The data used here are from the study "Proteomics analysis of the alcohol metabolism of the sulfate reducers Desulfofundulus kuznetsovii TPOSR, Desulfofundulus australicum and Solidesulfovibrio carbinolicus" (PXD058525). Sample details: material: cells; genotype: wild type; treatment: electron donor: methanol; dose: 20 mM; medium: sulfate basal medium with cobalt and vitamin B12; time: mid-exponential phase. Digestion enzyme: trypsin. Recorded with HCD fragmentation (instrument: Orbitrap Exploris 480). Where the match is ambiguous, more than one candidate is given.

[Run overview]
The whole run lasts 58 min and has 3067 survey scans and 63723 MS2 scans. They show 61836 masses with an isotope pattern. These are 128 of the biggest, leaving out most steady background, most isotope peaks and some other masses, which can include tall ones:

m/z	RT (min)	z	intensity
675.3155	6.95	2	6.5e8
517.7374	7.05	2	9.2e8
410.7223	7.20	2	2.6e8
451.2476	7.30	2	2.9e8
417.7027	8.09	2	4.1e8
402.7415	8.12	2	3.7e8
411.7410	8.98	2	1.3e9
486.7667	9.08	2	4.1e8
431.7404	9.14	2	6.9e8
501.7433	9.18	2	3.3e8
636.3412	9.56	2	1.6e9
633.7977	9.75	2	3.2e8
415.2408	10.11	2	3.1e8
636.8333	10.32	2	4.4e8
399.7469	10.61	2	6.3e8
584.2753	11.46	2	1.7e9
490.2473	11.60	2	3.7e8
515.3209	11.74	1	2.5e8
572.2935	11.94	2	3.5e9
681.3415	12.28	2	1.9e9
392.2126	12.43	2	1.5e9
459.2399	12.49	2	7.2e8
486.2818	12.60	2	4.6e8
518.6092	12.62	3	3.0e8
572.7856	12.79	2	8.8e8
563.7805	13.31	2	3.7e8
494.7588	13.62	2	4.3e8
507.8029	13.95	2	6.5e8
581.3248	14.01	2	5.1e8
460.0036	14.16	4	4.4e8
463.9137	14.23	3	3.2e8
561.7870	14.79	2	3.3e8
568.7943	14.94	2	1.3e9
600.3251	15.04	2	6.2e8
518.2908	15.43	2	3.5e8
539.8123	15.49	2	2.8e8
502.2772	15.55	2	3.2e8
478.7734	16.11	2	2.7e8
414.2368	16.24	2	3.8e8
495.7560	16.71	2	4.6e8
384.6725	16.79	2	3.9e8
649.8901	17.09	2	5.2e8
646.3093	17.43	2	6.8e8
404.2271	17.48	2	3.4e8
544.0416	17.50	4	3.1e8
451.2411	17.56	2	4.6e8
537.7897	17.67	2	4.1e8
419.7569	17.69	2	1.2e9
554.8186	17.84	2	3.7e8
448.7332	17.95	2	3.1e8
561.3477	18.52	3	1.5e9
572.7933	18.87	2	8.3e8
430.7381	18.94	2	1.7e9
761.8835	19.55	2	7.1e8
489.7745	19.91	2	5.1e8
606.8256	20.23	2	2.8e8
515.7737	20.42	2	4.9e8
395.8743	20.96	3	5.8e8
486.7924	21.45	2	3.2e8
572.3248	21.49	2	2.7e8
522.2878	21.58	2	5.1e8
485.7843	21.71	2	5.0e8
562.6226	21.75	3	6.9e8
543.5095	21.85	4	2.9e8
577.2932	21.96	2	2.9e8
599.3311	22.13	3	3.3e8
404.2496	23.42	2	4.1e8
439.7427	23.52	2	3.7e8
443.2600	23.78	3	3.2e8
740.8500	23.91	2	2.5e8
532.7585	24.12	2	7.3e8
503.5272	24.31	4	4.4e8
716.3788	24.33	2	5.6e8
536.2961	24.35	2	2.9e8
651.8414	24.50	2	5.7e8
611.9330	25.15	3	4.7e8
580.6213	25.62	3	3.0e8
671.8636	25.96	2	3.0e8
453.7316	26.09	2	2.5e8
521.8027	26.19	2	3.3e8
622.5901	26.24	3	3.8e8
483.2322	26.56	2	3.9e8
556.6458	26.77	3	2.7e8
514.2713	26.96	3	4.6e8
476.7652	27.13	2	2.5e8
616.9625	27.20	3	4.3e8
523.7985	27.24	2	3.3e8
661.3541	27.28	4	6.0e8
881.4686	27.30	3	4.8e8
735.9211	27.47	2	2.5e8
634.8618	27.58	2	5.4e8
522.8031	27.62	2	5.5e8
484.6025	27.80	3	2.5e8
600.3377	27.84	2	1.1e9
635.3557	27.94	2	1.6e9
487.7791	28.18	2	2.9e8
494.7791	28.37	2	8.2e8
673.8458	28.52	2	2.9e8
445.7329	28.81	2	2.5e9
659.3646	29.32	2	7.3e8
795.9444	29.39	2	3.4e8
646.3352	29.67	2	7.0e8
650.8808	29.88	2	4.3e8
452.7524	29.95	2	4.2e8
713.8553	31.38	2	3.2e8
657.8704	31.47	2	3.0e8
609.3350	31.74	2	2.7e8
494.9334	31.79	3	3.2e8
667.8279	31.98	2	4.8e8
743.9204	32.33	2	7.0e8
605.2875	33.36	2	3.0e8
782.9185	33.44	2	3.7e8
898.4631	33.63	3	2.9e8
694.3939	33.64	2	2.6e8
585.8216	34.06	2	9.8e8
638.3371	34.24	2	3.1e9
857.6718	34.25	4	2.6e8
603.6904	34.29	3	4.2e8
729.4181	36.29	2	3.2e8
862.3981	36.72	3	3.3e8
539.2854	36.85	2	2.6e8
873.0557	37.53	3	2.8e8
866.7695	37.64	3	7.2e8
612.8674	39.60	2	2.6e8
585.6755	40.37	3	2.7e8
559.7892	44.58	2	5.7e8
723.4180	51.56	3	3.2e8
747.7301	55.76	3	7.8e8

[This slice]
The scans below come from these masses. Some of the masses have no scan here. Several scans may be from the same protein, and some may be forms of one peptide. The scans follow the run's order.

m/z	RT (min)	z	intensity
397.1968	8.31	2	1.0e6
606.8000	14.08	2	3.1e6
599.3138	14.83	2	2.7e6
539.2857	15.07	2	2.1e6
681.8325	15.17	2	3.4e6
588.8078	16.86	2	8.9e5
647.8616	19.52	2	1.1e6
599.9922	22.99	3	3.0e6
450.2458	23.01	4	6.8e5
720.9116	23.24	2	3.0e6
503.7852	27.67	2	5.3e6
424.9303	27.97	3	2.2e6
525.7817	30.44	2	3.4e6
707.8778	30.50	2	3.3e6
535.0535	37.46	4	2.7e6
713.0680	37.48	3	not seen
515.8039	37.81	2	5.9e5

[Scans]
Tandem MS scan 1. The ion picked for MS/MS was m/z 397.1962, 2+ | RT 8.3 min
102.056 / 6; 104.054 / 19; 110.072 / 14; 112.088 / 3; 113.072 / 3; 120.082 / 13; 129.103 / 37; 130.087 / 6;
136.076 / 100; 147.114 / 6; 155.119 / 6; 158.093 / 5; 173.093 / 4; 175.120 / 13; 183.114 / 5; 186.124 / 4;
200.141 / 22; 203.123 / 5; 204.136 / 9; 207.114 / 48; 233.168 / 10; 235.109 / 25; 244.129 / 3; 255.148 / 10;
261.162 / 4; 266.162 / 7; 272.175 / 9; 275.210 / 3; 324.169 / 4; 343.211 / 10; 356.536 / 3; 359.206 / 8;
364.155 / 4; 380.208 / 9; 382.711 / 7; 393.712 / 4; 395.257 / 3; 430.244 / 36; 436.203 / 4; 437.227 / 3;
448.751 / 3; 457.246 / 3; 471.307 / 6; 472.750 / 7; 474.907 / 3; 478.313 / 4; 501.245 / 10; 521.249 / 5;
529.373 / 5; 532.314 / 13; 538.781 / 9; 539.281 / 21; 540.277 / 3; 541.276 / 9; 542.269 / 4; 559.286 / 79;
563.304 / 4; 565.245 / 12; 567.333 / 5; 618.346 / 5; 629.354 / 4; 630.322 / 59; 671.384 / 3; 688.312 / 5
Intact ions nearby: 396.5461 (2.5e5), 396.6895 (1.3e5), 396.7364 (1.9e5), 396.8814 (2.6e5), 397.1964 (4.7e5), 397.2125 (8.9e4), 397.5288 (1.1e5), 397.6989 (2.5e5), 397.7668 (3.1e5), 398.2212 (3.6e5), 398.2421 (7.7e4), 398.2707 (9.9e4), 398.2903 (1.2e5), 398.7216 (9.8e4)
Peak identities: 175.120 y1 | 272.175 y2 | 359.206 y3 | 430.244 y4 | 559.286 y5 | 630.322 y6 | 235.109 b2 | 364.155 b3 | 158.093 y1-17 | 255.148 y2-17 | 541.276 y5-18 | 542.269 y5-17 | 207.114 a2 | 102.056 E immonium | 112.088 R-17 immonium | 136.076 Y immonium
Interpretation: YAEASPR
Confidence: 0.99
Runners-up: n/a

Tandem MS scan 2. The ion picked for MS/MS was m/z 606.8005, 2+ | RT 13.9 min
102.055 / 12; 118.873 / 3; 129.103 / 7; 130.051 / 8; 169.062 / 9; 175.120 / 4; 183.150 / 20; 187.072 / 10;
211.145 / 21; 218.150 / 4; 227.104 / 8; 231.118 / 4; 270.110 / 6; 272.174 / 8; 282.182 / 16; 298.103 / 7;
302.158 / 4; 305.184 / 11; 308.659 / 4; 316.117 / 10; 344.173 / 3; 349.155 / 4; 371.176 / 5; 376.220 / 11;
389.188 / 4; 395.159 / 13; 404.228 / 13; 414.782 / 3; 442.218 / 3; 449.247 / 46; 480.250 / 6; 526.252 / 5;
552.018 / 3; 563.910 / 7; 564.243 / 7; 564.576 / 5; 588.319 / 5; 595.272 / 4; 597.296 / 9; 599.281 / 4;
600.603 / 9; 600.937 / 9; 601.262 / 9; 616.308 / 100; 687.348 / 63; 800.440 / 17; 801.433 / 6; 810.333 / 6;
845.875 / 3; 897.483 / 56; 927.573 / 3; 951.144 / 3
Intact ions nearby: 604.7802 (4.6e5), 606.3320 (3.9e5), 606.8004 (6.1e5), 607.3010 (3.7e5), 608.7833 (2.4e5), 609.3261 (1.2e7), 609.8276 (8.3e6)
Peak identities: 175.120 y1 | 404.228 y3 | 616.308 y5 | 308.659 y5^2 | 687.348 y6 | 344.173 y6^2 | 800.440 y7 | 897.483 y8 | 449.247 y8^2 | 187.072 b2 | 316.117 b3 | 526.252 b5 | 597.296 b6 | 599.281 y5-17 | 169.062 b2-18 | 298.103 b3-18 | 395.159 b4-18 | 102.055 a1 | 183.150 int PL-28 | 211.145 int PL | 227.104 int EP | 282.182 int PLA
Interpretation: EGEPLAPDQTR
Confidence: 0.99
Runners-up: n/a

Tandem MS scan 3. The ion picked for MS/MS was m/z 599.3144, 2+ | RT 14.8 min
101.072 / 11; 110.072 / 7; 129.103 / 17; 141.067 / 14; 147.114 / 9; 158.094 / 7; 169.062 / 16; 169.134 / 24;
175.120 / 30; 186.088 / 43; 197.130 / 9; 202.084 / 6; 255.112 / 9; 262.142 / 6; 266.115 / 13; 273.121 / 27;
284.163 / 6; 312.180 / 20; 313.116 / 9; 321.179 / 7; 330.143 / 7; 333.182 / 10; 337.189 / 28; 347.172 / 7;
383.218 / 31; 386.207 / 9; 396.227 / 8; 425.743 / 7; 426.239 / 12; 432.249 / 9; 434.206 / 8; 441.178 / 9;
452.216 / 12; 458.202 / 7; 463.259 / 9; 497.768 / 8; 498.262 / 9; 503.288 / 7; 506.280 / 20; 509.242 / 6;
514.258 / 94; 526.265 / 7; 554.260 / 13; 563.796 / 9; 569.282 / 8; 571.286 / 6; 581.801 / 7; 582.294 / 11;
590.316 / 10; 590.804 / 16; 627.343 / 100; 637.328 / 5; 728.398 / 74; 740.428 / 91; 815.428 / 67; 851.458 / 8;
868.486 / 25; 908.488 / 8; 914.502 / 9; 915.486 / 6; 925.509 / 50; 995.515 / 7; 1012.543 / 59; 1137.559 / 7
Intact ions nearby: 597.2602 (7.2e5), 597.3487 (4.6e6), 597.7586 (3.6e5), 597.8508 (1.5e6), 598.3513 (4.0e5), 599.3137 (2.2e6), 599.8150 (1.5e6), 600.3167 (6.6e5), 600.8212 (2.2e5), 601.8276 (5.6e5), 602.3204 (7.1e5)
Peak identities: 175.120 y1 | 312.180 y2 | 383.218 y3 | 514.258 y4 | 627.343 y5 | 740.428 y6 | 868.486 y7 | 925.509 y8 | 463.259 y8^2 | 1012.543 y9 | 563.796 y10^2 | 186.088 b2 | 273.121 b3 | 330.143 b4 | 458.202 b5 | 571.286 b6 | 851.458 y7-17 | 908.488 y8-17 | 995.515 y9-17 | 497.768 y9-18^2 | 498.262 y9-17^2 | 169.062 b2-17 | 255.112 b3-18 | 313.116 b4-17 | 441.178 b5-17 | 554.260 b6-17 | 158.094 a2 | 590.804 precursor-17^2 | 202.084 int NS | 386.207 int SGQL | 101.072 Q immonium | 110.072 H immonium
Interpretation: ANSGQLIMAHR
Confidence: 0.99
Runners-up: n/a

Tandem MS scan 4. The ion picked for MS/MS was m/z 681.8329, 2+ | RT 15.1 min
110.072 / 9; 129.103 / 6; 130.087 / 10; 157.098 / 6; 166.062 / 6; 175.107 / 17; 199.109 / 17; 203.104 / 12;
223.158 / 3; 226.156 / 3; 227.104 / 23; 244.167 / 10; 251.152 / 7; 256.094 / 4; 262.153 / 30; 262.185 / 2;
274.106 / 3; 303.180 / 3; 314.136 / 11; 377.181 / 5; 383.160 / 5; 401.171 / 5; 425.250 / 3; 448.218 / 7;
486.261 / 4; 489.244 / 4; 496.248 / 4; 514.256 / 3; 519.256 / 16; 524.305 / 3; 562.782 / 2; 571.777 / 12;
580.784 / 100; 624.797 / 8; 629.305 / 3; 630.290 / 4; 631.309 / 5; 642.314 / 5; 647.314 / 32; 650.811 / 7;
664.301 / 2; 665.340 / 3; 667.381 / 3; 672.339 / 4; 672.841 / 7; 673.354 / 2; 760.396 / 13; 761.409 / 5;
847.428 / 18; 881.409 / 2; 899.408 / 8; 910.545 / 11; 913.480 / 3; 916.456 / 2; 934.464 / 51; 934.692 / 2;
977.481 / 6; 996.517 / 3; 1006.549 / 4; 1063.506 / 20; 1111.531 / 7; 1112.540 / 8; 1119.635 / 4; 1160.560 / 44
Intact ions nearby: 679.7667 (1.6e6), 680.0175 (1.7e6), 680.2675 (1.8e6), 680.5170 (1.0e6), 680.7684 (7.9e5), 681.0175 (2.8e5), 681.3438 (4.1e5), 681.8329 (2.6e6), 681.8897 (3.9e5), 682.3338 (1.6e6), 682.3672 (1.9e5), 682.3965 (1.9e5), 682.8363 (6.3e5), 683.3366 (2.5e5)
Peak identities: 262.153 y2 | 377.181 y3 | 448.218 y4 | 519.256 y5 | 647.314 y6 | 760.396 y7 | 847.428 y8 | 934.464 y9 | 1063.506 y10 | 1160.560 y11 | 580.784 y11^2 | 631.309 y12^2 | 203.104 b2 | 629.305 y6-18 | 630.290 y6-17 | 916.456 y9-18 | 571.777 y11-18^2 | 175.107 a2 | 199.109 int TP | 227.104 int PE | 256.094 int ADS-18 | 274.106 int ADS | 314.136 int PES | 401.171 int PESS | 514.256 int PESSI | 642.314 int PESSIQ
Interpretation: TTPESSIQAADSR
Confidence: 0.99
Runners-up: n/a

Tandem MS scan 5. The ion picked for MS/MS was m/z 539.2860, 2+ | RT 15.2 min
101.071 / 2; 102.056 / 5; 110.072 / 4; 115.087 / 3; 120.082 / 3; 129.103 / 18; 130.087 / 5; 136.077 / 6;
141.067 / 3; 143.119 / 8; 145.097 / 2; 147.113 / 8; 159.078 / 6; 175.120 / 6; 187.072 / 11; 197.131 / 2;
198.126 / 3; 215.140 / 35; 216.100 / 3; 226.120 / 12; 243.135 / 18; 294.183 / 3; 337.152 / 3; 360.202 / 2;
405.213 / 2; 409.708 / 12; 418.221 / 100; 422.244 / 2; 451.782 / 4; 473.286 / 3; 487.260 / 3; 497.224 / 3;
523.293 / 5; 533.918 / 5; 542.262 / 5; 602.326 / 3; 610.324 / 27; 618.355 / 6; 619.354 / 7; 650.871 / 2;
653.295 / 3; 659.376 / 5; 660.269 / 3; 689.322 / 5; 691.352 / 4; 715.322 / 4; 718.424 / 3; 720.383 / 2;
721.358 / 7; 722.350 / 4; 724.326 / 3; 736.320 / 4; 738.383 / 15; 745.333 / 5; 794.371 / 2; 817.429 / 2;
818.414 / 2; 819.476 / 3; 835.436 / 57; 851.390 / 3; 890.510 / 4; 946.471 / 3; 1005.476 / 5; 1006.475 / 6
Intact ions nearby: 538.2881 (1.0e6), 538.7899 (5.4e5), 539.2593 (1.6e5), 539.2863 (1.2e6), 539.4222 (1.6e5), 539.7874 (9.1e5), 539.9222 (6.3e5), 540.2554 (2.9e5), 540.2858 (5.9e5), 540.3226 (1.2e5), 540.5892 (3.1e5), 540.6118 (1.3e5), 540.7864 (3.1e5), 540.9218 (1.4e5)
Peak identities: 147.113 y1 | 294.183 y2 | 422.244 y3 | 523.293 y4 | 610.324 y5 | 738.383 y6 | 835.436 y7 | 418.221 y7^2 | 243.135 b2 | 129.103 y1-18 | 130.087 y1-17 | 405.213 y3-17 | 721.358 y6-17 | 817.429 y7-18 | 818.414 y7-17 | 409.708 y7-17^2 | 946.471 y8-18 | 215.140 a2 | 198.126 int PQ-28 | 216.100 int QS | 226.120 int PQ | 542.262 int PQSTQ | 101.071 Q immonium | 102.056 E immonium | 120.082 F immonium
Interpretation: LEPQSTQFK
Confidence: 0.99
Runners-up: n/a

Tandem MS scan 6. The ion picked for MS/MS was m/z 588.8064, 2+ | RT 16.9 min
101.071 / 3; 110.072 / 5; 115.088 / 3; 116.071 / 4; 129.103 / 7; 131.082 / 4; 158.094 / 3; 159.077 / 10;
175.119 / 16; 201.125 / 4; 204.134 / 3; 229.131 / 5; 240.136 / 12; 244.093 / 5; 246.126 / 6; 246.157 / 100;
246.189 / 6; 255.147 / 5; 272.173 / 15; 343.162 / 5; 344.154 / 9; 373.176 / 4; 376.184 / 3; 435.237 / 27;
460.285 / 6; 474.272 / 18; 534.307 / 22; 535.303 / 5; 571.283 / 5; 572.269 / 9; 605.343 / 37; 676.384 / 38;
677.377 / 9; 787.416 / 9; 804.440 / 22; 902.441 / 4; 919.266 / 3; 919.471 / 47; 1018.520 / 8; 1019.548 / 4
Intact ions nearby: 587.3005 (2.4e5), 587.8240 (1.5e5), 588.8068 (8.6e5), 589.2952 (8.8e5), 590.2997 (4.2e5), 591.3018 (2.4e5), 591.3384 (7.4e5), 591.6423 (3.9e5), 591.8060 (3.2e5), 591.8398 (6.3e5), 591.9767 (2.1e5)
Peak identities: 175.119 y1 | 272.173 y2 | 435.237 y3 | 534.307 y4 | 605.343 y5 | 676.384 y6 | 804.440 y7 | 919.471 y8 | 159.077 b2 | 373.176 b4 | 572.269 b6 | 158.094 y1-17 | 255.147 y2-17 | 787.416 y7-17 | 902.441 y8-17 | 240.136 b3-18 | 131.082 a2 | 201.125 int TV | 244.093 int DQ | 343.162 int VDQ | 101.071 Q immonium
Interpretation: GTVDQAAVYPR
Confidence: 0.99
Runners-up: n/a

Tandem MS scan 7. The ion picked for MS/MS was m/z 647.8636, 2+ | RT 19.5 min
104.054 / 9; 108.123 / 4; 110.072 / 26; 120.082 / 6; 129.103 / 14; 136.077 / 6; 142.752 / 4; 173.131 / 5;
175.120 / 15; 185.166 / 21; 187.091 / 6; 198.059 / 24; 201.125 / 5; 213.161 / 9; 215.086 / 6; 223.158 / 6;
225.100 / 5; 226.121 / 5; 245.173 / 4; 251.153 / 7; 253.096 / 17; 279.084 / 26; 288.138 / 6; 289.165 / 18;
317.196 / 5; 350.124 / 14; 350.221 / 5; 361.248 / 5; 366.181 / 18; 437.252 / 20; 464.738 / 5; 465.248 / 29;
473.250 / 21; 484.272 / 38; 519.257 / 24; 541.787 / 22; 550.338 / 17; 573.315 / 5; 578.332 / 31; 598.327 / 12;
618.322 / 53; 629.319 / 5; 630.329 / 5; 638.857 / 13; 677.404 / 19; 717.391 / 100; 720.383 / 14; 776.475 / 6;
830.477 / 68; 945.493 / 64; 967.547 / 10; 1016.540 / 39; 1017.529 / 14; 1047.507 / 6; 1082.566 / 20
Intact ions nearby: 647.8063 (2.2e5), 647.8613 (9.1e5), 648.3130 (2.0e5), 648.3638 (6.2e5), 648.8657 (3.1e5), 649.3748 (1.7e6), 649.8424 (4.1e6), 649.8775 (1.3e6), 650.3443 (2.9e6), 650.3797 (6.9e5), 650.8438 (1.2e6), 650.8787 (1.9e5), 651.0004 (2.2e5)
Peak identities: 175.120 y1 | 289.165 y2 | 519.257 y4 | 618.322 y5 | 717.391 y6 | 830.477 y7 | 967.547 y8 | 484.272 y8^2 | 1082.566 y9 | 541.787 y9^2 | 598.327 y10^2 | 213.161 b2 | 465.248 b4 | 578.332 b5 | 677.404 b6 | 776.475 b7 | 185.166 a2 | 437.252 a4 | 550.338 a5 | 638.857 precursor-18^2 | 173.131 int VT-28 | 201.125 int VT | 223.158 int HL-28 | 225.100 int DH-28 | 251.153 int HL | 253.096 int DH | 350.221 int HLV | 366.181 int LDH | 110.072 H immonium
Interpretation: VLDHLVVTENR
Confidence: 0.99
Runners-up: n/a
Likely co-fragmented peptide: M(ox)MAPQFQQAAR (2+), giving 279.084 b2 | 317.196 y3 | 350.124 b3 | 573.315 y5 | 720.383 y6 | 945.493 y8 | 1016.540 y9

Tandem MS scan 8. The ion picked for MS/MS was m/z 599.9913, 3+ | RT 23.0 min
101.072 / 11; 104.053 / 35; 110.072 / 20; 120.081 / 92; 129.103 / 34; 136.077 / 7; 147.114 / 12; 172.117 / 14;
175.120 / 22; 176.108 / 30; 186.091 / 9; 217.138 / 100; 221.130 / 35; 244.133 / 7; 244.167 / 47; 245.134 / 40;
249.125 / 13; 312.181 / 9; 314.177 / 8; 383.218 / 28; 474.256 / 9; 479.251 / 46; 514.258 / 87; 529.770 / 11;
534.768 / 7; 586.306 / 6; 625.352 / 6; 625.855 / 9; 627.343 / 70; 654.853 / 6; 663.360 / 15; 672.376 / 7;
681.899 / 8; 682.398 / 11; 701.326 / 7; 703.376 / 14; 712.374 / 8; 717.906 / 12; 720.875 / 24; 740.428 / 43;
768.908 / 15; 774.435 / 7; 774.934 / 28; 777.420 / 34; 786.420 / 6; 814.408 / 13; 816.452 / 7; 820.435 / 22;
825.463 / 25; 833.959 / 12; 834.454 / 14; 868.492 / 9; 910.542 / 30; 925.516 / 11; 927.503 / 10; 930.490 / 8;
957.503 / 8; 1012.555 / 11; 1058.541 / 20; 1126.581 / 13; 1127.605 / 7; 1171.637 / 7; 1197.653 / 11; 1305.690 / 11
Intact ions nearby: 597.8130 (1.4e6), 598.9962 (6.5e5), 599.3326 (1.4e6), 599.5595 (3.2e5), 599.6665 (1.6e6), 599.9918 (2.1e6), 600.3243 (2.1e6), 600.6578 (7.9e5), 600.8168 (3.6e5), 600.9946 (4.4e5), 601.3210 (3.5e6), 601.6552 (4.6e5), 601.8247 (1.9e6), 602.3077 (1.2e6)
Against scan 3, this peptide measures about 600.34 Da heavier. Recurring here: scan 3's y2, y3, y4, y5, y6, y7, y8 and y9. Moved by the same mass: scan 3's b2 to 786.420 (b7 here), b4 to 930.490 (b9 here), b5 to 1058.541 (b10 here), b6 to 1171.637 (b11 here).
Peak identities: 175.120 y1 | 312.181 y2 | 383.218 y3 | 514.258 y4 | 627.343 y5 | 314.177 y5^2 | 740.428 y6 | 868.492 y7 | 925.516 y8 | 1012.555 y9 | 1126.581 y10 | 663.360 y12^2 | 720.875 y13^2 | 777.420 y14^2 | 833.959 y15^2 | 245.134 b2 | 672.376 b6 | 786.420 b7 | 930.490 b9 | 1058.541 b10 | 529.770 b10^2 | 1171.637 b11 | 586.306 b11^2 | 654.853 y12-17^2 | 712.374 y13-17^2 | 768.908 y14-17^2 | 825.463 y15-17^2 | 217.138 a2 | 186.091 int AN | 244.133 int DK | 101.072 Q immonium | 104.053 M immonium | 110.072 H immonium | 834.454 y15^2 isotope
Interpretation: MLIDKANSGQLIMAHR
Confidence: 0.99
Runners-up: n/a

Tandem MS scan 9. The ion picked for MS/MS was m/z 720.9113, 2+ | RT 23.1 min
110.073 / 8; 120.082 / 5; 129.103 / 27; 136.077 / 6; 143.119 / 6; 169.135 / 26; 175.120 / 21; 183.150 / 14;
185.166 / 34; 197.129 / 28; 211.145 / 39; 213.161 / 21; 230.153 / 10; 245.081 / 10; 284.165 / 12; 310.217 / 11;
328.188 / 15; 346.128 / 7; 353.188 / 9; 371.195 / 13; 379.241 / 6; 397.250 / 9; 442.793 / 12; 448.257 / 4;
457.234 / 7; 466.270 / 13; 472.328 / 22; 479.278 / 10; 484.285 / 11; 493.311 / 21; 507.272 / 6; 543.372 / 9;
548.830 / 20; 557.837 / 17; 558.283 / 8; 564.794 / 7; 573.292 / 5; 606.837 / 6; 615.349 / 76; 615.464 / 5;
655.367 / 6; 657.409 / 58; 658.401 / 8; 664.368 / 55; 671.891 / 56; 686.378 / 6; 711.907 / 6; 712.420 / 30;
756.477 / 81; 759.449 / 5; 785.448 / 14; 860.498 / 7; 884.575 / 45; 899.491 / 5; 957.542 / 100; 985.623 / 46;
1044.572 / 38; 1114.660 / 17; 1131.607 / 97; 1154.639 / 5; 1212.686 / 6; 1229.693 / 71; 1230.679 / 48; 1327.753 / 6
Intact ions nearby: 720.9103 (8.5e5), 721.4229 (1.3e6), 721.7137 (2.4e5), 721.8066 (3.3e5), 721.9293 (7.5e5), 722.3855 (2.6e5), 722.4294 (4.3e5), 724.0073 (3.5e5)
Peak identities: 175.120 y1 | 472.328 y4 | 658.401 y6 | 759.449 y7 | 860.498 y8 | 957.542 y9 | 479.278 y9^2 | 1044.572 y10 | 1131.607 y11 | 1230.679 y12 | 1327.753 y13 | 664.368 y13^2 | 211.145 b2 | 310.217 b3 | 397.250 b4 | 484.285 b5 | 1212.686 y12-18 | 606.837 y12-18^2 | 655.367 y13-18^2 | 379.241 b4-18 | 466.270 b5-18 | 183.150 a2 | 711.907 precursor-18^2 | 284.165 int PVS | 371.195 int PVSS
Interpretation: IPVSSPTTADVVVR
Confidence: 0.99
Runners-up: n/a

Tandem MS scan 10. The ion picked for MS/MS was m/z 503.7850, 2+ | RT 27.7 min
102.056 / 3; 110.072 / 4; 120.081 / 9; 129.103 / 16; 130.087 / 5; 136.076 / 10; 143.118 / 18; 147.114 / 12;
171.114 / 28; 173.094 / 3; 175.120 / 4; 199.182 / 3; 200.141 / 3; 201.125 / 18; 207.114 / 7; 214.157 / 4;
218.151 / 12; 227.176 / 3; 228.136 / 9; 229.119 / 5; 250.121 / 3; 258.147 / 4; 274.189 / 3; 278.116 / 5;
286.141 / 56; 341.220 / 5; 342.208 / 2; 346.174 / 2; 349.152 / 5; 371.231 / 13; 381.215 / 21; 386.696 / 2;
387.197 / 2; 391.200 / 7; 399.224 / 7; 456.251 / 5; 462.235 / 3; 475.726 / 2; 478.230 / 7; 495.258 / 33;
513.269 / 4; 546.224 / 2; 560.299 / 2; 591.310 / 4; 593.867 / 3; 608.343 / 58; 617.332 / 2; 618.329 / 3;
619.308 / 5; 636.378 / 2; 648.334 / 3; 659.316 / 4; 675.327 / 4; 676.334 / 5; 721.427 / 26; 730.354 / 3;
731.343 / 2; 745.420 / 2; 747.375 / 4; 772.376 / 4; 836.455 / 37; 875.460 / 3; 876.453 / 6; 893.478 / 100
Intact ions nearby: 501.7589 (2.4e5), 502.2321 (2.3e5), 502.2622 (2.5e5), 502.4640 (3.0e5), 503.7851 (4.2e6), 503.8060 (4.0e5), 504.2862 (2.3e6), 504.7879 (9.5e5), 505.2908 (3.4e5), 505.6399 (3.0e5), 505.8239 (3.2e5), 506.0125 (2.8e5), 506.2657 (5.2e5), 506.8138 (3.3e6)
Peak identities: 147.114 y1 | 218.151 y2 | 381.215 y3 | 495.258 y4 | 608.343 y5 | 721.427 y6 | 836.455 y7 | 893.478 y8 | 171.114 b2 | 286.141 b3 | 399.224 b4 | 129.103 y1-18 | 130.087 y1-17 | 200.141 y2-18 | 201.125 y2-17 | 478.230 y4-17 | 875.460 y8-18 | 876.453 y8-17 | 143.118 a2 | 258.147 a3 | 371.231 a4 | 199.182 int IL-28 | 227.176 int IL | 228.136 int LN | 229.119 int DI | 250.121 int NY-28 | 278.116 int NY | 341.220 int ILN | 349.152 int NYA | 391.200 int LNY | 456.251 int DILN | 462.235 int LNYA | 136.076 Y immonium
Interpretation: LGDILNYAK
Confidence: 0.99
Runners-up: n/a

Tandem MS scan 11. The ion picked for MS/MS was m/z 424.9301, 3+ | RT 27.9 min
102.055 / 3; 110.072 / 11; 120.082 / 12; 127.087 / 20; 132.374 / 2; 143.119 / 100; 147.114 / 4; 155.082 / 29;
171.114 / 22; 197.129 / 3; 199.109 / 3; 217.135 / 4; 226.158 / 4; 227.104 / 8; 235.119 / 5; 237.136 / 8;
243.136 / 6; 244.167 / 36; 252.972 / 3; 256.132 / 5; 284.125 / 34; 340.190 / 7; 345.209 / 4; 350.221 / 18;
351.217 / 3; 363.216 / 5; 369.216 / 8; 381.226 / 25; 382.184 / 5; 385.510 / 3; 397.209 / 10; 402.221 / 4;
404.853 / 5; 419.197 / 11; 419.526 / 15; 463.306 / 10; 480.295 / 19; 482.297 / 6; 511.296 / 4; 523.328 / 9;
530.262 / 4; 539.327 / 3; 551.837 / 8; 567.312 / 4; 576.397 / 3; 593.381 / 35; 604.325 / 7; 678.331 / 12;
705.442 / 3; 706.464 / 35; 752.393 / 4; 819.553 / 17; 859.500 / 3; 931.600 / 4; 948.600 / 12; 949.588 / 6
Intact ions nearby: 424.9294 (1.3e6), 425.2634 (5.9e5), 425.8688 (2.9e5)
Peak identities: 147.114 y1 | 244.167 y2 | 381.226 y3 | 480.295 y4 | 593.381 y5 | 706.464 y6 | 819.553 y7 | 948.600 y8 | 523.328 y9^2 | 551.837 y10^2 | 171.114 b2 | 567.312 b6 | 226.158 y2-18 | 363.216 y3-18 | 143.119 a2 | 127.087 int GP-28 | 155.082 int GP | 199.109 int PE-28 | 227.104 int PE | 235.119 int HP | 237.136 int VH | 243.136 int EL | 284.125 int GPE | 340.190 int PEL | 350.221 int LVH | 397.209 int GPEL | 463.306 int LLVH | 102.055 E immonium | 110.072 H immonium
Interpretation: AVGPELLLVHPK
Confidence: 0.99
Runners-up: n/a

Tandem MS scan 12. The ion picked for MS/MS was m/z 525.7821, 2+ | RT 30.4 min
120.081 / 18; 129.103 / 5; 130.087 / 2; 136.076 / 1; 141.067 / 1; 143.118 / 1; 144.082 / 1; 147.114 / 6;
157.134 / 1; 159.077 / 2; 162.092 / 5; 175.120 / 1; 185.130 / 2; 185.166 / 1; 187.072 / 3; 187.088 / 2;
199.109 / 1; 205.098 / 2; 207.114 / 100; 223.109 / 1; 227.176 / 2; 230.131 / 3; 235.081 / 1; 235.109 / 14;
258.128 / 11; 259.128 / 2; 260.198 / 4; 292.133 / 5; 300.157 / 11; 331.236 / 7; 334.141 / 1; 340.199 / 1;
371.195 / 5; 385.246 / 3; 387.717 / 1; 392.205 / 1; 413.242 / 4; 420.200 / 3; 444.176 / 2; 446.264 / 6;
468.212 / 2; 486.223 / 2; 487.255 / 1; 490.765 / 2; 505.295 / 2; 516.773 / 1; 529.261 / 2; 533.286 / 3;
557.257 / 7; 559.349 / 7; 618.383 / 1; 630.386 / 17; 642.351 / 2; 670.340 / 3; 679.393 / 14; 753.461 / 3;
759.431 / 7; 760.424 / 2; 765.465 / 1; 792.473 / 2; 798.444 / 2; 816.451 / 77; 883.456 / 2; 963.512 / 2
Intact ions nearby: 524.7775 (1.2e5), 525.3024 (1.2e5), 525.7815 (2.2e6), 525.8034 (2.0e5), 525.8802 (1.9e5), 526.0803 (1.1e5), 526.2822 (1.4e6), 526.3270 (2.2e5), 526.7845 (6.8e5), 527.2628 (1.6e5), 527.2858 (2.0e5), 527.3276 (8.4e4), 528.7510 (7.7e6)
Peak identities: 147.114 y1 | 260.198 y2 | 331.236 y3 | 446.264 y4 | 559.349 y5 | 630.386 y6 | 759.431 y7 | 816.451 y8 | 963.512 y9 | 235.109 b2 | 292.133 b3 | 129.103 y1-18 | 130.087 y1-17 | 798.444 y8-18 | 207.114 a2 | 516.773 precursor-18^2 | 157.134 int AL-28 | 159.077 int GE-28 | 185.130 int AL | 187.072 int GE | 205.098 int FG | 300.157 int ALD | 334.141 int FGE | 371.195 int GEAL | 413.242 int LDAL | 120.081 F immonium
Interpretation: SFGEALDALK
Confidence: 0.99
Runners-up: n/a

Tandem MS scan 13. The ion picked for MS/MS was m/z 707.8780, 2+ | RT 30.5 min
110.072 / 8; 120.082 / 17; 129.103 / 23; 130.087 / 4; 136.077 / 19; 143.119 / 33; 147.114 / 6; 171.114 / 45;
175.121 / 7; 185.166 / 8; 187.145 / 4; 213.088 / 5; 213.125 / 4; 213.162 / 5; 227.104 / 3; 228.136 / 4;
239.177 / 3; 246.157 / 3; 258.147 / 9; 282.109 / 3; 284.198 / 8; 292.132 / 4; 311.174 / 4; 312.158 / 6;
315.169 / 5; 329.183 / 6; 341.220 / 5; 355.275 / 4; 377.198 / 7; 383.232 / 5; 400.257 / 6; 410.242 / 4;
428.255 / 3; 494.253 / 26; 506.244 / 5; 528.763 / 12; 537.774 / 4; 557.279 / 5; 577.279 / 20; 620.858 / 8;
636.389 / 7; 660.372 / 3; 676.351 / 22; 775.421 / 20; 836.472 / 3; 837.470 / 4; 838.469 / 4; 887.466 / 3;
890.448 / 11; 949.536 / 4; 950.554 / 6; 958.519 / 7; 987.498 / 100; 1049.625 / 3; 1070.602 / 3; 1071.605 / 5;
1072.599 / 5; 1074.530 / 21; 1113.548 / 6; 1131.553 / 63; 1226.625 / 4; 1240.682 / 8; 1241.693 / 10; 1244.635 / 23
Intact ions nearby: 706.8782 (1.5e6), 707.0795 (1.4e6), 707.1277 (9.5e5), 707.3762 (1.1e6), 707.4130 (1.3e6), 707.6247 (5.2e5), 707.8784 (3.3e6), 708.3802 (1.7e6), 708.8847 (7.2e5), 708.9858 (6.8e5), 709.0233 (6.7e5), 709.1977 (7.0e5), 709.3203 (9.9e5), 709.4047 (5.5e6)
Peak identities: 175.121 y1 | 246.157 y2 | 377.198 y3 | 506.244 y4 | 577.279 y5 | 676.351 y6 | 775.421 y7 | 890.448 y8 | 987.498 y9 | 494.253 y9^2 | 1074.530 y10 | 537.774 y10^2 | 1131.553 y11 | 1244.635 y12 | 171.114 b2 | 284.198 b3 | 341.220 b4 | 428.255 b5 | 838.469 b9 | 528.763 y10-18^2 | 1113.548 y11-18 | 557.279 y11-18^2 | 1226.625 y12-18 | 410.242 b5-18 | 143.119 a2 | 400.257 a5 | 185.166 int VL-28 | 213.088 int PD | 213.162 int VL | 258.147 int LGS | 312.158 int PDV
Interpretation: AVLGSPDVVAEMAR
Confidence: 0.99
Runners-up: n/a

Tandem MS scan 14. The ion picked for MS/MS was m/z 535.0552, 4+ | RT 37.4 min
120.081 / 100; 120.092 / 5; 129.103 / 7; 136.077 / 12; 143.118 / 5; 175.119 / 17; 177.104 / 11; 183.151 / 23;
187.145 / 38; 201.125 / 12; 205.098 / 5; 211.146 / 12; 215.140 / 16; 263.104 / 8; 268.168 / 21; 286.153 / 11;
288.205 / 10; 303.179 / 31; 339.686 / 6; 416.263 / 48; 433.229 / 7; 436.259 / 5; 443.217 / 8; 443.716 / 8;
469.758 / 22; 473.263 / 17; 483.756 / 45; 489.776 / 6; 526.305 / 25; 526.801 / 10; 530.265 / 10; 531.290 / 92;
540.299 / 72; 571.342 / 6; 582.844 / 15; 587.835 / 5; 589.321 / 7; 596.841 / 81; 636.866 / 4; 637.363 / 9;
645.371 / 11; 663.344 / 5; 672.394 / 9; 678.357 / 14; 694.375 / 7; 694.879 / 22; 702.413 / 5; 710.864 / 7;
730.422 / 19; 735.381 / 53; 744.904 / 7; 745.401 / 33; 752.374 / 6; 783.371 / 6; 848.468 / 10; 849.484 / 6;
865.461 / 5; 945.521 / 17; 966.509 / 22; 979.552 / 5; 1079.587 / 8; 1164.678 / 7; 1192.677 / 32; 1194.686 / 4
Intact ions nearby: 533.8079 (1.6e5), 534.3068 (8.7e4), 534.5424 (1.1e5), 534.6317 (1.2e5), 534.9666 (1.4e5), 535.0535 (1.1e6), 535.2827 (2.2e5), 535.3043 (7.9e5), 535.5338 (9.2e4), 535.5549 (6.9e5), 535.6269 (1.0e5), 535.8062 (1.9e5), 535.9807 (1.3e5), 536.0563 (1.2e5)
Peak identities: 175.119 y1 | 303.179 y2 | 416.263 y3 | 531.290 y4 | 678.357 y5 | 339.686 y5^2 | 735.381 y6 | 848.468 y7 | 945.521 y8 | 473.263 y8^2 | 215.140 b2 | 966.509 b8 | 483.756 b8^2 | 1079.587 b9 | 540.299 b9^2 | 1192.677 b10 | 596.841 b10^2 | 645.371 b11^2 | 730.422 b13^2 | 286.153 y2-17 | 587.835 b10-18^2 | 187.145 a2 | 1164.678 a10 | 177.104 int GF-28 | 183.151 int LP-28 | 205.098 int GF | 211.146 int LP | 263.104 int FD | 268.168 int PLG | 530.265 int PLGFD | 120.081 F immonium
Interpretation: TLETIRDHLLPLGFDIQR
Confidence: 0.99
Runners-up: n/a

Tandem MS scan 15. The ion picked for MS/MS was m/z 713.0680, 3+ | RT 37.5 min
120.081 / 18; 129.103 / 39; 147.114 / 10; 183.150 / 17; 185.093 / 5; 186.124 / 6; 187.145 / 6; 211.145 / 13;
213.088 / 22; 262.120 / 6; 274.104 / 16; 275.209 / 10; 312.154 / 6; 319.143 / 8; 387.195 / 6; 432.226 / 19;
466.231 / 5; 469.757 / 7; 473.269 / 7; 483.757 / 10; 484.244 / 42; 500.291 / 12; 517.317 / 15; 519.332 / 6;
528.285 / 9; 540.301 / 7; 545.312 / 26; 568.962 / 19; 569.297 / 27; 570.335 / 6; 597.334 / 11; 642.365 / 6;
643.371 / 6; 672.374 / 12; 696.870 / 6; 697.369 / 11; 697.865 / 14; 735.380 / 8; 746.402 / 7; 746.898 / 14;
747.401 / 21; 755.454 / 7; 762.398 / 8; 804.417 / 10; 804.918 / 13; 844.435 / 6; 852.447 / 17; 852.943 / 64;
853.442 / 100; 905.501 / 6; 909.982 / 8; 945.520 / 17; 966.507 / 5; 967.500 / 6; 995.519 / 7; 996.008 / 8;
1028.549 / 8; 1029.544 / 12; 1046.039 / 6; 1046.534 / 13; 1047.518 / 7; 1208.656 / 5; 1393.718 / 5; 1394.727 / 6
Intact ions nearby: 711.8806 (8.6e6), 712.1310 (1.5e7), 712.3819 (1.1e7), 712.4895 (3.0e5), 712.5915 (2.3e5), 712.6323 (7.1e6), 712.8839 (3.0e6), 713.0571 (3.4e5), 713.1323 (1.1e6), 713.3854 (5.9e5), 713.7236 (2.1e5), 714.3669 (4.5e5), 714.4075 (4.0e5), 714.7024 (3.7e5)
The same neutral mass as scan 14, at another charge and at about the same time. Recurring here: that scan's b8, b8^2, b9^2, y6, y8 and y8^2.
Peak identities: 735.380 y6 | 945.520 y8 | 473.269 y8^2 | 966.507 b8 | 483.757 b8^2 | 540.301 b9^2 | 187.145 a2 | 120.081 F immonium
Interpretation: TLETIRDHLLPLGFDIQR
Confidence: 0.60
Runners-up: n/a
Likely co-fragmented peptide: LGFNIPLTGDIPDVGESSKNAAEMLKK (4+), giving 147.114 y1 | 275.209 y2 | 432.226 b4 | 519.332 y4 | 545.312 b5 | 642.365 b6 | 755.454 b7 | 1028.549 b10

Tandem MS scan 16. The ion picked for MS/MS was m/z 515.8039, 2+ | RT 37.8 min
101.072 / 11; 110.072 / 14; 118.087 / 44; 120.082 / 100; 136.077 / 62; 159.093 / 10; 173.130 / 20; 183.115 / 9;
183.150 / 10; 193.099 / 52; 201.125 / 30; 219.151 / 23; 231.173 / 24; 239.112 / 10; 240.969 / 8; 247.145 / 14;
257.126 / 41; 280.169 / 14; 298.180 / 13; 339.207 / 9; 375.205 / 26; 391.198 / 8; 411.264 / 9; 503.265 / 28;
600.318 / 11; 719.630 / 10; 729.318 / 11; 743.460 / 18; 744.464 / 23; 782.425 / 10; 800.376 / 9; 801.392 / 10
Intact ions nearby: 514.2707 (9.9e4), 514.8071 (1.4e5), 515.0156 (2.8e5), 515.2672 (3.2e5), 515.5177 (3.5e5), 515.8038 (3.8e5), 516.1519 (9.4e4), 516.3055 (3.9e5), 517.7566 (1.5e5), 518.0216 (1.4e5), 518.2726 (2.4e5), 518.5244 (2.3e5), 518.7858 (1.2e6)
Peak identities: 118.087 y1 | 231.173 y2 | 247.145 b2 | 375.205 b3 | 503.265 b4 | 600.318 b5 | 782.425 b7-18 | 219.151 a2 | 173.130 int LS-28 | 183.115 int LS-18 | 201.125 int LS | 257.126 int QQ | 280.169 int PLS-18 | 298.180 int PLS | 339.207 int QPL | 411.264 int PLSL | 101.072 Q immonium | 120.082 F immonium
Interpretation: FVQQPLSLV
Confidence: 0.99
Runners-up: n/a

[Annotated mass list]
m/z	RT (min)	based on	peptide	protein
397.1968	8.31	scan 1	YAEASPR	Gingipain domain-containing protein (A0A4P6HYL8)
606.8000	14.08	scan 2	EGEPLAPDQTR	Gingipain domain-containing protein (A0A4P6HYL8)
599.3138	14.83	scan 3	ANSGQLIMAHR	Gingipain domain-containing protein (A0A4P6HYL8)
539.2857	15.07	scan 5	LEPQSTQFK	Gingipain domain-containing protein (A0A4P6HYL8)
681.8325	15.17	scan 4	TTPESSIQAADSR	Gingipain domain-containing protein (A0A4P6HYL8)
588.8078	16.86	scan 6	GTVDQAAVYPR	MPN domain-containing protein (A0A4P6HVK2)
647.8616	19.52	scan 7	VLDHLVVTENR	MPN domain-containing protein (A0A4P6HVK2)
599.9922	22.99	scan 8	MLIDKANSGQLIMAHR	Gingipain domain-containing protein (A0A4P6HYL8)
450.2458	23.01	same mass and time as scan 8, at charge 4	MLIDKANSGQLIMAHR	Gingipain domain-containing protein (A0A4P6HYL8)
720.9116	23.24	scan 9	IPVSSPTTADVVVR	Gingipain domain-containing protein (A0A4P6HYL8)
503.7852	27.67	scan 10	LGDILNYAK	Gingipain domain-containing protein (A0A4P6HYL8)
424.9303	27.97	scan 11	AVGPELLLVHPK	Gingipain domain-containing protein (A0A4P6HYL8)
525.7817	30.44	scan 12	SFGEALDALK	Gingipain domain-containing protein (A0A4P6HYL8)
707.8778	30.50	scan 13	AVLGSPDVVAEMAR	MPN domain-containing protein (A0A4P6HVK2)
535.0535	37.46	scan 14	TLETIRDHLLPLGFDIQR	Gingipain domain-containing protein (A0A4P6HYL8)
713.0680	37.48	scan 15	TLETIRDHLLPLGFDIQR (uncertain)	Gingipain domain-containing protein (A0A4P6HYL8), if the peptide is right
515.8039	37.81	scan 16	FVQQPLSLV	Gingipain domain-containing protein (A0A4P6HYL8)

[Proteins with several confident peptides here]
- Scans 1, 2, 3, 4, 5, 8, 9, 10, 11, 12, 14 and 16: 12 peptides of Gingipain domain-containing protein (C3Y92_03955, A0A4P6HYL8, Solidesulfovibrio carbinolicus). These scans cover residues 199-211, 224-253, 356-369, 410-427, 462-477, 584-592, 667-675, 680-689 and 704-712 of its 712 residues. Scan 15 may belong here too.
- Scans 6, 7 and 13: 3 peptides of MPN domain-containing protein (C3Y92_19190, A0A4P6HVK2, Solidesulfovibrio carbinolicus). These scans cover residues 105-118, 149-159 and 208-218 of its 228 residues.